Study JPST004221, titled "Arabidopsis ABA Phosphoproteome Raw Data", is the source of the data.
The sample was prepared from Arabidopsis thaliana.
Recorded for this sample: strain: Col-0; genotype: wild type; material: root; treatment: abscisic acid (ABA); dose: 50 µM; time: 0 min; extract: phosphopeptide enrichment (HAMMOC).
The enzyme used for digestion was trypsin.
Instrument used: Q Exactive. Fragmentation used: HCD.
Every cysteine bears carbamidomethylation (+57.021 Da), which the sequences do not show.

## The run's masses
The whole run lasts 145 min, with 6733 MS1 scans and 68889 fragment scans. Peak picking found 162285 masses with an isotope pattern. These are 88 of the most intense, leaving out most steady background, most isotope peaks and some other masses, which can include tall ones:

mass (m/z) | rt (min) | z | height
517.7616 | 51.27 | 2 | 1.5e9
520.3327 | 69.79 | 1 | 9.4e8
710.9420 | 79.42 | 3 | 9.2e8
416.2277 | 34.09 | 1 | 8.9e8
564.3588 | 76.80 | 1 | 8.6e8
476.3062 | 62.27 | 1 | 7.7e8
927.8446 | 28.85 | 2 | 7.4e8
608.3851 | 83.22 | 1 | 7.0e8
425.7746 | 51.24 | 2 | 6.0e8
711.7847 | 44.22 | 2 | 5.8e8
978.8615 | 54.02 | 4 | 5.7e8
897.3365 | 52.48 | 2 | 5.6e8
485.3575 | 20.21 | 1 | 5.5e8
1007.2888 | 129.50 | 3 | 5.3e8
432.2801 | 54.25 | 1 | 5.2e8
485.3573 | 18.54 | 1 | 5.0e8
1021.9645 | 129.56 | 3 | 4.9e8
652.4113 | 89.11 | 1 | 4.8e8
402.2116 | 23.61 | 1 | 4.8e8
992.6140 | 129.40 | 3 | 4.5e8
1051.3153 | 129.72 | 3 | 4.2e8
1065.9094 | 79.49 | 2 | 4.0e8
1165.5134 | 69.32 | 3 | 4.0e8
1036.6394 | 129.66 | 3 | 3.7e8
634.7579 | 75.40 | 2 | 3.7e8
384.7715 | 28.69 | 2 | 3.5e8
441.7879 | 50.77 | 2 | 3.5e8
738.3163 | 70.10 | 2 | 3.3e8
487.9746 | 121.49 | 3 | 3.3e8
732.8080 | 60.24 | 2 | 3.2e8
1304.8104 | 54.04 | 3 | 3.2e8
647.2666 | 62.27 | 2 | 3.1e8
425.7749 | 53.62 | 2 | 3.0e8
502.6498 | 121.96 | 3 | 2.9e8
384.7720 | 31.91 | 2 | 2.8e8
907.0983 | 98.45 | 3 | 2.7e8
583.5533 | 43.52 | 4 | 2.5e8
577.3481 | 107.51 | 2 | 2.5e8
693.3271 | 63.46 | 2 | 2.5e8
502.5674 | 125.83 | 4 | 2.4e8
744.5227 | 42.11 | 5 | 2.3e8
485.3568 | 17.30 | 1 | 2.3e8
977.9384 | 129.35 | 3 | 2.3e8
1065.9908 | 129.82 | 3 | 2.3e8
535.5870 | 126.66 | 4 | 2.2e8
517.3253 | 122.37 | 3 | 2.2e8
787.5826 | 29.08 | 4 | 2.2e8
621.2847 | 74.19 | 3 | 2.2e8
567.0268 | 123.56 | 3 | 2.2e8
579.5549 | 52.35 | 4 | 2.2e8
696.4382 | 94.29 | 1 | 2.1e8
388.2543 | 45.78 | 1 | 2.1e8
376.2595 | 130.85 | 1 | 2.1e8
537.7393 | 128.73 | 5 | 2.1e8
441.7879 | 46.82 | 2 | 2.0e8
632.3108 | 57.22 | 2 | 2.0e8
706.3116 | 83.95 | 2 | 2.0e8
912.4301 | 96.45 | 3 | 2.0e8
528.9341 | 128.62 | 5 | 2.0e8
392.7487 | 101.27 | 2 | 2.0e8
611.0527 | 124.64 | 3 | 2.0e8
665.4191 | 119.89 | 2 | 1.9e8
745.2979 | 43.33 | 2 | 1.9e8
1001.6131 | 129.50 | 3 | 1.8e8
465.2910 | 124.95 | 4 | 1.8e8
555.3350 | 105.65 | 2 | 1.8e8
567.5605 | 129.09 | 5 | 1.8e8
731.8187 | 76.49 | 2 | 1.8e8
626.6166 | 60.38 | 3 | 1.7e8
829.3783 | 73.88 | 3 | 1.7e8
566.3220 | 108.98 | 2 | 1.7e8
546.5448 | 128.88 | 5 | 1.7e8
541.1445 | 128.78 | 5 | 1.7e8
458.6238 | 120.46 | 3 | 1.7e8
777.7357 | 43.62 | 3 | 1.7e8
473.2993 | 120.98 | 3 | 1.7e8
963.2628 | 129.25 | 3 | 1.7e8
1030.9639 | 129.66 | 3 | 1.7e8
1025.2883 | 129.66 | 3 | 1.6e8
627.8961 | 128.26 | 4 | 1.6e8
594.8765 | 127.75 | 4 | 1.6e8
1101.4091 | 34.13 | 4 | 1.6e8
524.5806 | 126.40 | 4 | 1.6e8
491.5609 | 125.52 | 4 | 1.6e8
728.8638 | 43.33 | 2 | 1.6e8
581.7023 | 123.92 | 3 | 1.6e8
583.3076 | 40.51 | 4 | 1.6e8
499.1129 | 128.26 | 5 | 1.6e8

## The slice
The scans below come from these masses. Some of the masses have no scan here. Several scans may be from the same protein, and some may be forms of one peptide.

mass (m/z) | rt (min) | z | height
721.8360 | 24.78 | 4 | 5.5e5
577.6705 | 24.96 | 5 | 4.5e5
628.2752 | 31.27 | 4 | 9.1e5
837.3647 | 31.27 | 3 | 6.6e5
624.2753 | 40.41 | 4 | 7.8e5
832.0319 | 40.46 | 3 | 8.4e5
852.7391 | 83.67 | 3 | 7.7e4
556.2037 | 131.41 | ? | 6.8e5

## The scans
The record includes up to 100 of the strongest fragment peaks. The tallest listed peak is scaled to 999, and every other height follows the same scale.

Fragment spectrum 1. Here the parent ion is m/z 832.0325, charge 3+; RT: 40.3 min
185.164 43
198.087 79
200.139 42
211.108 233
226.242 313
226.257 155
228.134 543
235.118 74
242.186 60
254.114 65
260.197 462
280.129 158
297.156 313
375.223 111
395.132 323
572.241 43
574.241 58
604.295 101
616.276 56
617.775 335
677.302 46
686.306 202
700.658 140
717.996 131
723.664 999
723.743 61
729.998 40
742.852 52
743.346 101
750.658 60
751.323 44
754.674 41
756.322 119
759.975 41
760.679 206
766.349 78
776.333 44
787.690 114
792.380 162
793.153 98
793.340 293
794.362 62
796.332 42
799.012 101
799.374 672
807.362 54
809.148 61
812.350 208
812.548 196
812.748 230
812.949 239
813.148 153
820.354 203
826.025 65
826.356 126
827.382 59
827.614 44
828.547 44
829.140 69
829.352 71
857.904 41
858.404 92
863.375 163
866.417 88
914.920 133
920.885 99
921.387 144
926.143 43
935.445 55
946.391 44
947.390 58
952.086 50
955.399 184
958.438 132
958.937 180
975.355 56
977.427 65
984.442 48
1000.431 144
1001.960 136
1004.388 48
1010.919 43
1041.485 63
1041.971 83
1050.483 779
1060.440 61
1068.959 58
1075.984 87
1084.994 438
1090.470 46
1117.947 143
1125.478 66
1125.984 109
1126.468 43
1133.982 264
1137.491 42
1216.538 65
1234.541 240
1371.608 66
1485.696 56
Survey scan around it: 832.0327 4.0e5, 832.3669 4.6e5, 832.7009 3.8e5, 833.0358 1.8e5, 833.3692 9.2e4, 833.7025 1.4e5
Annotated peaks:
m/z 200.139: a2+
m/z 211.108: b2-NH3+
m/z 228.134: b2+
m/z 235.118: int. HP
m/z 242.186: y2-H2O+
m/z 260.197: y2+
m/z 297.156: b3-H3PO4+
m/z 375.223: y3+
m/z 395.132: b3+
m/z 604.295: y5+
m/z 616.276: int. PSSNMV
m/z 617.775: y11++
m/z 677.302: y12-H2O++
m/z 686.306: y12++
m/z 700.658: y19+++
m/z 742.852: y13++
m/z 756.322: y20+++
m/z 792.380: y14++
m/z 799.012: y21+++
m/z 799.374: precursor-H3PO4+++
m/z 807.362: b14-H2O++
m/z 826.025: precursor-H2O+++
m/z 826.356: precursor-NH3+++
m/z 857.904: y15++
m/z 863.375: y8+
m/z 914.920: y16++
m/z 958.438: y17++
m/z 958.937: y17++ 13C
m/z 1000.431: y9+
m/z 1001.960: y18++
m/z 1041.485: y19-H2O++
m/z 1041.971: y19-NH3++
m/z 1050.483: y19++
m/z 1060.440: b19++
m/z 1068.959: b20-H3PO4++
m/z 1084.994: y20-H3PO4++
m/z 1117.947: b20++
m/z 1125.478: y20-NH3++
m/z 1125.984: y20-NH3++ 13C
m/z 1133.982: y20++
m/z 1137.491: y10+
m/z 1216.538: y11-H2O+
m/z 1234.541: y11+
m/z 1371.608: y12+
Peptide: VQS(ph)PSSNMVIHPHHSGDNDDIK (confident, 99%)
Source protein: Receptor-like kinase TMK3 (TMK3, Q9SIT1)

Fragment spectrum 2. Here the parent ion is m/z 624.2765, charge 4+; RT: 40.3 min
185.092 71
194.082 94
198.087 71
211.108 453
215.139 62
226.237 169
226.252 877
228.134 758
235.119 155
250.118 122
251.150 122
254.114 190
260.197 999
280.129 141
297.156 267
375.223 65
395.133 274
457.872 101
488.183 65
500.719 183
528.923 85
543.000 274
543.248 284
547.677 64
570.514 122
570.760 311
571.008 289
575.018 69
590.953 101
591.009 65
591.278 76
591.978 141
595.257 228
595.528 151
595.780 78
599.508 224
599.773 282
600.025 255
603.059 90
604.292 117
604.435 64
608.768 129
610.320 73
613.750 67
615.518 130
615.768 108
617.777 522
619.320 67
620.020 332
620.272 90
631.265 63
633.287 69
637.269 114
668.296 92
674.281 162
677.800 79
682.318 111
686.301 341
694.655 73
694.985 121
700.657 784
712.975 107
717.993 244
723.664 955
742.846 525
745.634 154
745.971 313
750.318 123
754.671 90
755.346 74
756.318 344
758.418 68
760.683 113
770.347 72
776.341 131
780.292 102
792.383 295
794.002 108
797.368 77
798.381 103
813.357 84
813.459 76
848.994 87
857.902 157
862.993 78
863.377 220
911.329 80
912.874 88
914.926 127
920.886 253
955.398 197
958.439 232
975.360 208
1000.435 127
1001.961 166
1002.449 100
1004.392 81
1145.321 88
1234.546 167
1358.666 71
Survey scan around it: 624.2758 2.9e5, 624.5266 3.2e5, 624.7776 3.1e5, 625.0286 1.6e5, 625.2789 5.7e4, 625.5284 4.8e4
The same neutral mass as scan 1, in a different charge state and at about the same time. Shared peaks include that scan's y13++, y14++, y15++, y16++, y17++, y18++, y19+++ and y20+++.
Annotated peaks:
m/z 185.092: int. PS
m/z 211.108: b2-NH3+
m/z 228.134: b2+
m/z 235.119: int. HP
m/z 251.150: int. IH
m/z 260.197: y2+
m/z 297.156: b3-H3PO4+
m/z 375.223: y3+
m/z 395.133: b3+
m/z 457.872: y12+++
m/z 500.719: y9++
m/z 599.508: y21++++
m/z 604.292: y5+
m/z 608.768: y11-H2O++
m/z 617.777: y11++
m/z 620.020: precursor-NH3++++
m/z 620.272: precursor-NH3++++ 13C
m/z 677.800: y12-NH3++
m/z 682.318: b7-H3PO4+
m/z 686.301: y12++
m/z 700.657: y19+++
m/z 742.846: y13++
m/z 745.634: b20+++
m/z 745.971: b20+++ 13C
m/z 756.318: y20+++
m/z 776.341: y7+
m/z 780.292: b7+
m/z 792.383: y14++
m/z 813.357: b8-H3PO4+
m/z 857.902: y15++
m/z 863.377: y8+
m/z 911.329: b8+
m/z 914.926: y16++
m/z 958.439: y17++
m/z 1000.435: y9+
m/z 1001.961: y18++
m/z 1234.546: y11+
Peptide: VQS(ph)PSSNMVIHPHHSGDNDDIK (confident, 98%)
Source protein: Receptor-like kinase TMK3 (TMK3, Q9SIT1)

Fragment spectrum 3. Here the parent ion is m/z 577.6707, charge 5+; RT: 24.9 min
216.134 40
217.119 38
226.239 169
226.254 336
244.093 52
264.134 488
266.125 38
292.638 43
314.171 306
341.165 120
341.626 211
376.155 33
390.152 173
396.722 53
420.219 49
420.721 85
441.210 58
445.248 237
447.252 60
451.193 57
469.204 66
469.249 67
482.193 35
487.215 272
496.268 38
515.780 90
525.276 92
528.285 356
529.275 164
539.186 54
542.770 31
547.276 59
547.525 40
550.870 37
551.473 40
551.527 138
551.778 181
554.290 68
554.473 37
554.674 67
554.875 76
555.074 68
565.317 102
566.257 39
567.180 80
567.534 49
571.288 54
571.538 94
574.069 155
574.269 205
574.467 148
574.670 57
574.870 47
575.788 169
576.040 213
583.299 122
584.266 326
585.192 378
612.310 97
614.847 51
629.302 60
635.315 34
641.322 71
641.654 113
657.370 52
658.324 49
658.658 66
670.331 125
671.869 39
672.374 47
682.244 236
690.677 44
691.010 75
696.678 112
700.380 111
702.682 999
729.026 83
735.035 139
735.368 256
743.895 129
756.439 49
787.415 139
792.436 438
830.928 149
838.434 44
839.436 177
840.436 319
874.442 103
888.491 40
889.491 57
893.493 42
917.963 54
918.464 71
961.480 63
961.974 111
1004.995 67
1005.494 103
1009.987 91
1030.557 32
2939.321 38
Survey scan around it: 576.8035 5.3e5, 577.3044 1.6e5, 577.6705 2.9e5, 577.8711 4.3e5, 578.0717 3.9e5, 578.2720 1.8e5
Annotated peaks:
m/z 216.134: b2+
m/z 292.638: b6-H3PO4++
m/z 341.165: b7-H3PO4++
m/z 341.626: b6++
m/z 390.152: b7++
m/z 447.252: y8++
m/z 482.193: b9++
m/z 487.215: b5-H3PO4+
m/z 496.268: y14+++
m/z 515.780: y9++
m/z 525.276: y15+++
m/z 529.275: y5+
m/z 554.290: y16+++
m/z 565.317: y10++
m/z 567.180: b5-H2O+
m/z 574.069: precursor-H2O^5
m/z 574.269: precursor-NH3^5
m/z 574.467: precursor-NH3^5 13C
m/z 574.670: precursor-NH3^5 13C2
m/z 574.870: precursor-NH3^5 13C3
m/z 583.299: y17+++
m/z 584.266: b6-H3PO4+
m/z 585.192: b5+
m/z 612.310: y18+++
m/z 614.847: y11++
m/z 641.322: y19+++
m/z 641.654: y19+++ 13C
m/z 657.370: y6+
m/z 670.331: y20+++
m/z 671.869: y12++
m/z 672.374: y12++ 13C
m/z 682.244: b6+
m/z 700.380: y13++
m/z 702.682: y21+++
m/z 735.035: y22+++
m/z 735.368: y22+++ 13C
m/z 743.895: y14++
m/z 756.439: y7+
m/z 787.415: y15++
m/z 830.928: y16++
m/z 874.442: y17++
m/z 893.493: y8+
m/z 917.963: y18++
m/z 918.464: y18++ 13C
m/z 961.480: y19++
m/z 961.974: y19++ 13C
m/z 1004.995: y20++
m/z 1005.494: y20++ 13C
m/z 1030.557: y9+
Peptide: SKS(ph)SDPPPSSSSSSSGNVVHHVKPAGER (likely, 80%); or SKSS(ph)DPPPSSSSSSSGNVVHHVKPAGER (unlikely, 15%)
Positional isomers that this scan does not fully resolve.
Source protein: Calcium-dependent protein kinase 3 (CPK3, Q42479)

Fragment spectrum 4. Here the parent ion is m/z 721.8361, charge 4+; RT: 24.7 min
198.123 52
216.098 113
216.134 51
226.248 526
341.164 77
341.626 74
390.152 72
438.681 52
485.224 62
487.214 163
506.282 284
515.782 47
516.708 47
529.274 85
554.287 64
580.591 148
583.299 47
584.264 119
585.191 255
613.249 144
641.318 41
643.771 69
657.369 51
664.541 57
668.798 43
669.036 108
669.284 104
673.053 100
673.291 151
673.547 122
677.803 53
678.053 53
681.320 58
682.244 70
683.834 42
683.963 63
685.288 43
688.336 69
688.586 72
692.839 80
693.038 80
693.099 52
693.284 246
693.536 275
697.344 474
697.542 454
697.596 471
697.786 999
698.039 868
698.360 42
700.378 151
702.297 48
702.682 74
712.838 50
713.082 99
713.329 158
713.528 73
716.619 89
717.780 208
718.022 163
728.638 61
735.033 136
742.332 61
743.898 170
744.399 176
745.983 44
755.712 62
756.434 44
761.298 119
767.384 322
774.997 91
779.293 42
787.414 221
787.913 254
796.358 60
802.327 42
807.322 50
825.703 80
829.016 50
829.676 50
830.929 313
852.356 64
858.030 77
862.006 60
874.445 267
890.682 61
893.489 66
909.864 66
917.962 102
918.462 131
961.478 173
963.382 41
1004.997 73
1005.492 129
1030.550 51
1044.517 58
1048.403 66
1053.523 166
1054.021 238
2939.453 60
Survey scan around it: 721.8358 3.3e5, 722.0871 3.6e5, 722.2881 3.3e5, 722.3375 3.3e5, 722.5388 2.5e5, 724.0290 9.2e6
Annotated peaks:
m/z 198.123: b2-H2O+
m/z 216.134: b2+
m/z 341.164: b7-H3PO4++
m/z 341.626: b6++
m/z 390.152: b7++
m/z 438.681: b8++
m/z 487.214: b5-H3PO4+
m/z 515.782: y9++
m/z 516.708: b10-H2O++
m/z 529.274: y5+
m/z 554.287: y16+++
m/z 583.299: y17+++
m/z 584.264: b6-H3PO4+
m/z 585.191: b5+
m/z 641.318: y19+++
m/z 657.369: y6+
m/z 681.320: b7-H3PO4+
m/z 682.244: b6+
m/z 697.344: precursor-H3PO4++++
m/z 697.596: precursor-H3PO4++++ 13C
m/z 700.378: y13++
m/z 702.682: y21+++
m/z 735.033: y22+++
m/z 743.898: y14++
m/z 744.399: y14++ 13C
m/z 756.434: y7+
m/z 767.384: y23+++
m/z 779.293: b7+
m/z 787.414: y15++
m/z 787.913: y15++ 13C
m/z 830.929: y16++
m/z 874.445: y17++
m/z 893.489: y8+
m/z 917.962: y18++
m/z 918.462: y18++ 13C
m/z 961.478: y19++
m/z 963.382: b9+
m/z 1004.997: y20++
m/z 1005.492: y20++ 13C
m/z 1030.550: y9+
m/z 1044.517: y21-H2O++
m/z 1053.523: y21++
m/z 1054.021: y21++ 13C
Peptide: SKS(ph)SDPPPSSSSSSSGNVVHHVKPAGER (possible, 50%); or SKSS(ph)DPPPSSSSSSSGNVVHHVKPAGER (possible, 40%)
Positional isomers that this scan does not fully resolve.
Source protein: Calcium-dependent protein kinase 3 (CPK3, Q42479)

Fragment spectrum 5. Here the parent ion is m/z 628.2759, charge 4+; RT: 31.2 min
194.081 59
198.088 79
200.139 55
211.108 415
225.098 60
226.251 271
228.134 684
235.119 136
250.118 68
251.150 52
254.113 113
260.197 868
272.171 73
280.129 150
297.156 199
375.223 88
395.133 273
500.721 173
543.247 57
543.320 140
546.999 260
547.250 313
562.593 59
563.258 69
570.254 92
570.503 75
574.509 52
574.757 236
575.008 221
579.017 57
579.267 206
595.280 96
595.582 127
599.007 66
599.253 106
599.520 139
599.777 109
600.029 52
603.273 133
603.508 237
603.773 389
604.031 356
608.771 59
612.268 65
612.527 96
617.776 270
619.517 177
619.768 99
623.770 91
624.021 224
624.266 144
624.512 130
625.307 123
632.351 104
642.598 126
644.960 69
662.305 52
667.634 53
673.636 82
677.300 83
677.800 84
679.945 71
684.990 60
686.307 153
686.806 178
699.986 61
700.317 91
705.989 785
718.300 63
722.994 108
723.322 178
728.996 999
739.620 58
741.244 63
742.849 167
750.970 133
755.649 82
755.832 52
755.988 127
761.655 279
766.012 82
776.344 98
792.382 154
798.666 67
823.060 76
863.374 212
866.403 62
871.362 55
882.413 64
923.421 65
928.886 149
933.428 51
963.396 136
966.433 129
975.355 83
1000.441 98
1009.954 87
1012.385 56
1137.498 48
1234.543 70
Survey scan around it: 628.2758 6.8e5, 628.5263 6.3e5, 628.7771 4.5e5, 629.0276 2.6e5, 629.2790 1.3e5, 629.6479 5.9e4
Compared with scan 2, this peptide measures about 16.00 Da heavier. Recurring here: that scan's y8+, y9+, y9++, y11+, y11++, y12++, y13++ and y14++. Moved by the same mass, divided by the ion's charge: scan 2's b20+++ to 750.970, y17++ to 966.433, y18++ to 1009.954, y19+++ to 705.989, y20+++ to 761.655.
Annotated peaks:
m/z 200.139: a2+
m/z 211.108: b2-NH3+
m/z 225.098: int. HS
m/z 228.134: b2+
m/z 235.119: int. HP
m/z 251.150: int. IH
m/z 260.197: y2+
m/z 297.156: b3-H3PO4+
m/z 375.223: y3+
m/z 395.133: b3+
m/z 500.721: y9++
m/z 603.508: y21++++
m/z 608.771: y11-H2O++
m/z 617.776: y11++
m/z 623.770: precursor-H2O++++
m/z 624.021: precursor-NH3++++
m/z 624.266: precursor-NH3++++ 13C
m/z 624.512: precursor-NH3++++ 13C2
m/z 673.636: y18+++
m/z 677.300: y12-H2O++
m/z 677.800: y12-H2O++ 13C
m/z 686.307: y12++
m/z 686.806: y12++ 13C
m/z 705.989: y19+++
m/z 742.849: y13++
m/z 750.970: b20+++
m/z 755.832: b13++
m/z 761.655: y20+++
m/z 776.344: y7+
m/z 792.382: y14++
m/z 863.374: y8+
m/z 966.433: y17++
m/z 1000.441: y9+
m/z 1009.954: y18++
m/z 1137.498: y10+
m/z 1234.543: y11+
Peptide: VQS(ph)PSSNM(ox)VIHPHHSGDNDDIK (confident, 98%)
Source protein: Receptor-like kinase TMK3 (TMK3, Q9SIT1)

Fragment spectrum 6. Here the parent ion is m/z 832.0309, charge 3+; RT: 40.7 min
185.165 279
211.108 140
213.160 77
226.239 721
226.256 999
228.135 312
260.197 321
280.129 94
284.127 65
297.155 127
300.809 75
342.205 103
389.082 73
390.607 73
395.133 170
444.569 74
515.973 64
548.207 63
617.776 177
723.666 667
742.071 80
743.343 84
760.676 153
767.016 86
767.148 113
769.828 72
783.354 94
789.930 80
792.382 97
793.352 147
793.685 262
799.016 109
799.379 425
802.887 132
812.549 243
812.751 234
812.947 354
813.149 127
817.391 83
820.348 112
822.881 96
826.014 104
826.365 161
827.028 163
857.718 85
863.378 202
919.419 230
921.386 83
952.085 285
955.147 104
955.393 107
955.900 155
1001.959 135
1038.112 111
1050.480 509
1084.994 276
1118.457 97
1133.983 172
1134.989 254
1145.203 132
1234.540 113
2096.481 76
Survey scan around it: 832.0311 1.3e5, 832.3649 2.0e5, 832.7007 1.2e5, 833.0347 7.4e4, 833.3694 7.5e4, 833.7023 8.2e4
The same precursor as scan 1 and at about the same time. Recurring here: that scan's y8+, y11+, y11++, y14++, y18++, y19++, y20++ and y21+++.
Annotated peaks:
m/z 211.108: b2-NH3+
m/z 228.135: b2+
m/z 260.197: y2+
m/z 297.155: b3-H3PO4+
m/z 395.133: b3+
m/z 617.776: y11++
m/z 792.382: y14++
m/z 799.016: y21+++
m/z 799.379: precursor-H3PO4+++
m/z 826.365: precursor-NH3+++
m/z 863.378: y8+
m/z 1001.959: y18++
m/z 1050.480: y19++
m/z 1084.994: y20-H3PO4++
m/z 1133.983: y20++
m/z 1234.540: y11+
Peptide: VQS(ph)PSSNMVIHPHHSGDNDDIK (probable, 90%)
Source protein: Receptor-like kinase TMK3 (TMK3, Q9SIT1)

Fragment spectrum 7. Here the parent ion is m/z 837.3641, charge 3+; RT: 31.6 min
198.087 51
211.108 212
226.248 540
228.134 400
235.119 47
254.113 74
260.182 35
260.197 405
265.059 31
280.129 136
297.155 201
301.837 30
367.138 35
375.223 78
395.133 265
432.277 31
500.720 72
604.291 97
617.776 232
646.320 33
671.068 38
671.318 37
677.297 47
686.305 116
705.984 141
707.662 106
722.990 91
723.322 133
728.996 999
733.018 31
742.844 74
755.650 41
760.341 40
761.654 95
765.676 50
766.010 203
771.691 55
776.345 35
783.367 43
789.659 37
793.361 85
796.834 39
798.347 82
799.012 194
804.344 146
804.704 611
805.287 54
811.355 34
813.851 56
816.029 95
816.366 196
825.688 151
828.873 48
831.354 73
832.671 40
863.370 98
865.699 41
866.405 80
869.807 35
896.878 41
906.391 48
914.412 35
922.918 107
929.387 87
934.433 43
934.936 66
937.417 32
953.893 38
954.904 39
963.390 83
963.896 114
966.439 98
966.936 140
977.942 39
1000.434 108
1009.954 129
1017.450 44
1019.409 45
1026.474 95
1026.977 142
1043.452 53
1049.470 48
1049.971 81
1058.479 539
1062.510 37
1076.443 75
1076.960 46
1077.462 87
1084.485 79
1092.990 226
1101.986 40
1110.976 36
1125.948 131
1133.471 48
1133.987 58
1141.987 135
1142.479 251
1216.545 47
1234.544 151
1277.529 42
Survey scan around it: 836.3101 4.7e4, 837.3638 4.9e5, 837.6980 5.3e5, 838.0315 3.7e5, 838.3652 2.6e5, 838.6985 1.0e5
Same neutral mass as scan 5, in a different charge state and at about the same time. The peaks in common include that scan's y11+, y11++, y12++, y13++, y17++, y18++, y19+++ and y20+++.
Annotated peaks:
m/z 211.108: b2-NH3+
m/z 228.134: b2+
m/z 235.119: int. HP
m/z 260.197: y2+
m/z 265.059: int. S(ph)P
m/z 297.155: b3-H3PO4+
m/z 367.138: a3+
m/z 375.223: y3+
m/z 395.133: b3+
m/z 500.720: y9++
m/z 604.291: y5+
m/z 617.776: y11++
m/z 677.297: y12-H2O++
m/z 686.305: y12++
m/z 705.984: y19+++
m/z 742.844: y13++
m/z 761.654: y20+++
m/z 776.345: y7+
m/z 804.344: y21+++
m/z 804.704: precursor-H3PO4+++
m/z 816.029: precursor-CH4SO+++
m/z 816.366: precursor-CH4SO+++ 13C
m/z 831.354: precursor-H2O+++
m/z 863.370: y8+
m/z 914.412: y16-NH3++
m/z 922.918: y16++
m/z 934.433: y17-CH4SO++
m/z 934.936: y17-CH4SO++ 13C
m/z 953.893: b17++
m/z 966.439: y17++
m/z 966.936: y17++ 13C
m/z 1000.434: y9+
m/z 1009.954: y18++
m/z 1026.474: y19-CH4SO++
m/z 1026.977: y19-CH4SO++ 13C
m/z 1049.470: y19-H2O++
m/z 1049.971: y19-NH3++
m/z 1058.479: y19++
m/z 1076.960: b20-H3PO4++
m/z 1077.462: b20-H3PO4++ 13C
m/z 1092.990: y20-H3PO4++
m/z 1125.948: b20++
m/z 1133.471: y20-NH3++
m/z 1141.987: y20++
m/z 1142.479: y20++ 13C
m/z 1216.545: y11-H2O+
m/z 1234.544: y11+
Peptide: VQS(ph)PSSNM(ox)VIHPHHSGDNDDIK (confident, 99%)
Source protein: Receptor-like kinase TMK3 (TMK3, Q9SIT1)

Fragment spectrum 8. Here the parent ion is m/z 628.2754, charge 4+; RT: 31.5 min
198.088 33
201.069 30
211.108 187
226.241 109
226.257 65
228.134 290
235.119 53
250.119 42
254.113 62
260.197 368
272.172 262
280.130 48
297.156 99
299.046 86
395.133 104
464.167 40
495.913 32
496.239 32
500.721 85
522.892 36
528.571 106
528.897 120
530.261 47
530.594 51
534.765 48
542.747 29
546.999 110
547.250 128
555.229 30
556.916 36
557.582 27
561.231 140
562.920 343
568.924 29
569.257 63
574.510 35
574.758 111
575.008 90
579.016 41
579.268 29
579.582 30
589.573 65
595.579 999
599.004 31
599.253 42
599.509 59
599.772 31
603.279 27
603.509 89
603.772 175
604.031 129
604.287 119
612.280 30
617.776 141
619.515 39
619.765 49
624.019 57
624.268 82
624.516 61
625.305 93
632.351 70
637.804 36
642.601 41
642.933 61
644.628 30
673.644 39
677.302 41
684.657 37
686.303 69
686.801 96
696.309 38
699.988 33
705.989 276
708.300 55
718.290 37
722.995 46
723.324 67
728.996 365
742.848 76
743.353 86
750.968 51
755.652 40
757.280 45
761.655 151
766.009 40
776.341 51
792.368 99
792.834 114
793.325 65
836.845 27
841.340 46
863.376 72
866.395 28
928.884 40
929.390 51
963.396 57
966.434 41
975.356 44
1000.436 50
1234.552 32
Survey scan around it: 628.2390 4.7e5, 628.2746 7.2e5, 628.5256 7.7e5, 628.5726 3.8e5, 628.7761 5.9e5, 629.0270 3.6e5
Same precursor as scan 5 and at about the same time. Recurring here: that scan's y11++, y12++, y13++, y17++, y18+++, y19+++, y20+++ and y21++++.
Annotated peaks:
m/z 211.108: b2-NH3+
m/z 228.134: b2+
m/z 260.197: y2+
m/z 297.156: b3-H3PO4+
m/z 395.133: b3+
m/z 500.721: y9++
m/z 603.509: y21++++
m/z 617.776: y11++
m/z 624.019: precursor-NH3++++
m/z 624.268: precursor-NH3++++ 13C
m/z 624.516: precursor-NH3++++ 13C2
m/z 644.628: y17+++
m/z 673.644: y18+++
m/z 677.302: y12-H2O++
m/z 686.303: y12++
m/z 686.801: y12++ 13C
m/z 705.989: y19+++
m/z 742.848: y13++
m/z 743.353: y13++ 13C
m/z 750.968: b20+++
m/z 761.655: y20+++
m/z 776.341: y7+
m/z 863.376: y8+
m/z 966.434: y17++
m/z 1000.436: y9+
m/z 1234.552: y11+
Peptide: VQS(ph)PSSNM(ox)VIHPHHSGDNDDIK (confident, 98%)
Source protein: Receptor-like kinase TMK3 (TMK3, Q9SIT1)

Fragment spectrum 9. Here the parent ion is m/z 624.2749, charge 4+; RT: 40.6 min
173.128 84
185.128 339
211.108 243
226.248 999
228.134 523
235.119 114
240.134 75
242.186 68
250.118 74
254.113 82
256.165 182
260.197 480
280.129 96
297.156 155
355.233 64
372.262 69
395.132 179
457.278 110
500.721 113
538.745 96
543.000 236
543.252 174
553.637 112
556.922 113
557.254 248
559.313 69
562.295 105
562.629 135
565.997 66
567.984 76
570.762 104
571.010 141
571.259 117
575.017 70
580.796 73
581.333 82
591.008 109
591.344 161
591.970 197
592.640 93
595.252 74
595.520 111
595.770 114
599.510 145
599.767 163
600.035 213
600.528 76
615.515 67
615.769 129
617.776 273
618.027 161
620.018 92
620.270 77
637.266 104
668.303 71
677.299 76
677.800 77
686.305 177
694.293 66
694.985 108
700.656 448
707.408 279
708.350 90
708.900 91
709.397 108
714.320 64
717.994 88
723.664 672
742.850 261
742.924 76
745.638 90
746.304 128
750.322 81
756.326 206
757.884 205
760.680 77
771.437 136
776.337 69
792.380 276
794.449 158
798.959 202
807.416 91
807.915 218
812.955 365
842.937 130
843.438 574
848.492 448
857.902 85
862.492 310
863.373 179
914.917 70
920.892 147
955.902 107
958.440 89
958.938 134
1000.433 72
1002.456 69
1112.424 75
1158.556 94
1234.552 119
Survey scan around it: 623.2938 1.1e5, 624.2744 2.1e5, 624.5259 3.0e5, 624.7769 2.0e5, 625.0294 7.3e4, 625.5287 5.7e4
The same neutral mass as scan 6, at another charge and at about the same time. Recurring here: that scan's b2+, b3+, y2+, y8+, y11+, y11++ and y14++.
Annotated peaks:
m/z 211.108: b2-NH3+
m/z 228.134: b2+
m/z 242.186: y2-H2O+
m/z 260.197: y2+
m/z 297.156: b3-H3PO4+
m/z 395.132: b3+
m/z 500.721: y9++
m/z 599.510: y21++++
m/z 617.776: y11++
m/z 620.018: precursor-NH3++++
m/z 620.270: precursor-NH3++++ 13C
m/z 668.303: y18+++
m/z 677.299: y12-H2O++
m/z 677.800: y12-H2O++ 13C
m/z 686.305: y12++
m/z 700.656: y19+++
m/z 742.850: y13++
m/z 745.638: b20+++
m/z 756.326: y20+++
m/z 776.337: y7+
m/z 792.380: y14++
m/z 857.902: y15++
m/z 863.373: y8+
m/z 914.917: y16++
m/z 958.440: y17++
m/z 958.938: y17++ 13C
m/z 1000.433: y9+
m/z 1234.552: y11+
Peptide: VQS(ph)PSSNMVIHPHHSGDNDDIK (confident, 98%)
Source protein: Receptor-like kinase TMK3 (TMK3, Q9SIT1)

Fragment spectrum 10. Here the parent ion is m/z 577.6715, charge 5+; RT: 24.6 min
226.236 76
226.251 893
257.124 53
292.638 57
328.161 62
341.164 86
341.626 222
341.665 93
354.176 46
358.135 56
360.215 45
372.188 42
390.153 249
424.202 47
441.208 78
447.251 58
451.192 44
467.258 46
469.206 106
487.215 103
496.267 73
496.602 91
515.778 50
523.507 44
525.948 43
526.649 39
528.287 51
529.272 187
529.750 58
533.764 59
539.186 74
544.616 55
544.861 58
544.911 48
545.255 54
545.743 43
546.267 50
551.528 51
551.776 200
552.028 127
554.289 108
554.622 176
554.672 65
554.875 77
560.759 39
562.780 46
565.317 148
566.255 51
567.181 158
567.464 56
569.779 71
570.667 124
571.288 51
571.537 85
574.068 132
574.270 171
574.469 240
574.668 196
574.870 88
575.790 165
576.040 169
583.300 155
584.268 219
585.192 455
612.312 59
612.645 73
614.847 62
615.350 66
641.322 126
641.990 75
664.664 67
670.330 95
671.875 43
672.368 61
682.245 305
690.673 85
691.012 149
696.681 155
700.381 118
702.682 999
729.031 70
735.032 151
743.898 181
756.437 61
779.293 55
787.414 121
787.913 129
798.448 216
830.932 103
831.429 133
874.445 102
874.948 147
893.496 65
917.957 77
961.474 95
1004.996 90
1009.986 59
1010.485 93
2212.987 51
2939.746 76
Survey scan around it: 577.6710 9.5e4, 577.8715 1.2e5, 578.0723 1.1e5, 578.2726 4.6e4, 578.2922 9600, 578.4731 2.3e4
Annotated peaks:
m/z 292.638: b6-H3PO4++
m/z 341.164: b7-H3PO4++
m/z 341.626: b6++
m/z 372.188: b4-H3PO4+
m/z 390.153: b7++
m/z 447.251: y8++
m/z 467.258: y13+++
m/z 487.215: b5-H3PO4+
m/z 496.267: y14+++
m/z 496.602: y14+++ 13C
m/z 515.778: y9++
m/z 529.272: y5+
m/z 554.289: y16+++
m/z 554.622: y16+++ 13C
m/z 565.317: y10++
m/z 567.181: b5-H2O+
m/z 574.068: precursor-H2O^5
m/z 574.270: precursor-NH3^5
m/z 574.469: precursor-NH3^5 13C
m/z 574.668: precursor-NH3^5 13C2
m/z 574.870: precursor-NH3^5 13C3
m/z 583.300: y17+++
m/z 584.268: b6-H3PO4+
m/z 585.192: b5+
m/z 612.312: y18+++
m/z 612.645: y18+++ 13C
m/z 614.847: y11++
m/z 615.350: y11++ 13C
m/z 641.322: y19+++
m/z 670.330: y20+++
m/z 671.875: y12++
m/z 682.245: b6+
m/z 700.381: y13++
m/z 702.682: y21+++
m/z 735.032: y22+++
m/z 743.898: y14++
m/z 756.437: y7+
m/z 779.293: b7+
m/z 787.414: y15++
m/z 787.913: y15++ 13C
m/z 830.932: y16++
m/z 831.429: y16++ 13C
m/z 874.445: y17++
m/z 874.948: y17++ 13C
m/z 893.496: y8+
m/z 917.957: y18++
m/z 961.474: y19++
m/z 1004.996: y20++
Peptide: SKS(ph)SDPPPSSSSSSSGNVVHHVKPAGER (likely, 65%); or S(ph)KSSDPPPSSSSSSSGNVVHHVKPAGER (unlikely, 15%); or SKSS(ph)DPPPSSSSSSSGNVVHHVKPAGER (unlikely, 15%)
Positional isomers that this scan does not fully resolve.
Source protein: Calcium-dependent protein kinase 3 (CPK3, Q42479)

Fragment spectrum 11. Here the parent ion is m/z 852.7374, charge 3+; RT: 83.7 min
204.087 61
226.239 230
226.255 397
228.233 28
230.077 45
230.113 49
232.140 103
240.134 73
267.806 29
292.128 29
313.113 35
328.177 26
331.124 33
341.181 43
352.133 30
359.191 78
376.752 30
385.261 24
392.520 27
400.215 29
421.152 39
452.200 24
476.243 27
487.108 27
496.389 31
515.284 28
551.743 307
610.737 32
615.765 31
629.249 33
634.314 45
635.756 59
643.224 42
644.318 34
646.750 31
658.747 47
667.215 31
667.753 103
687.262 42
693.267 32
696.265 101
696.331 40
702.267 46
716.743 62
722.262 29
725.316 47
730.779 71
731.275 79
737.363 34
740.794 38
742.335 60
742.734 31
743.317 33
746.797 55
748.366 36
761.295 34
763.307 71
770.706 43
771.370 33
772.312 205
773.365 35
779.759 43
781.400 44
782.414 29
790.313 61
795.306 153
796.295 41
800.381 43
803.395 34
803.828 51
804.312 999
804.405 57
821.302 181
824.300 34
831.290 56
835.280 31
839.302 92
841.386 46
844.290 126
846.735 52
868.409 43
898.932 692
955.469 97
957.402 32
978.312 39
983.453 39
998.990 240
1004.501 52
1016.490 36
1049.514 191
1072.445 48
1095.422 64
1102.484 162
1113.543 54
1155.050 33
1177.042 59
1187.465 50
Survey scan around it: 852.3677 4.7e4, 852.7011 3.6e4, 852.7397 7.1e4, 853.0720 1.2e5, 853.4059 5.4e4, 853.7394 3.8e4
Annotated peaks:
m/z 230.077: b2+
m/z 232.140: y2+
m/z 292.128: int. SGF
m/z 313.113: b3-H2O+
m/z 331.124: b3+
m/z 629.249: b6-H2O+
m/z 634.314: y6+
m/z 742.335: b7-H2O+
m/z 743.317: b7-NH3+
m/z 846.735: precursor-H2O+++
m/z 868.409: y8+
m/z 898.932: y17++
m/z 955.469: y18++
m/z 983.453: y9+
m/z 998.990: y19++
m/z 1049.514: y20++
m/z 1113.543: y21++
m/z 1155.050: y22-H2O++
Peptide: DNTQTSIPTRPSGFADSFTSVDGR (probable, 90%)
Source protein: Receptor-like kinase TMK3 (TMK3, Q9SIT1)

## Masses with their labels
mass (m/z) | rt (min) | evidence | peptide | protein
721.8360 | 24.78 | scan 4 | SKS(ph)SDPPPSSSSSSSGNVVHHVKPAGER (site uncertain) | CPK3
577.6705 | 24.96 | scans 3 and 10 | SKS(ph)SDPPPSSSSSSSGNVVHHVKPAGER (site uncertain) | CPK3
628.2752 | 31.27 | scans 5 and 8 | VQS(ph)PSSNM(ox)VIHPHHSGDNDDIK | TMK3
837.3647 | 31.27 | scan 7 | VQS(ph)PSSNM(ox)VIHPHHSGDNDDIK | TMK3
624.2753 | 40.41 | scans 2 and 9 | VQS(ph)PSSNMVIHPHHSGDNDDIK | TMK3
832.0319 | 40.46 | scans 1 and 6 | VQS(ph)PSSNMVIHPHHSGDNDDIK | TMK3
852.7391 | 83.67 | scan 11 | DNTQTSIPTRPSGFADSFTSVDGR | TMK3
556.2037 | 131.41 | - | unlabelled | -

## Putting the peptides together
- Scans 1, 2, 5, 6, 7, 8, 9 and 11: 2 peptides of Receptor-like kinase TMK3 (TMK3, Q9SIT1). These scans cover residues 515-536 and 920-943 of its 943 residues.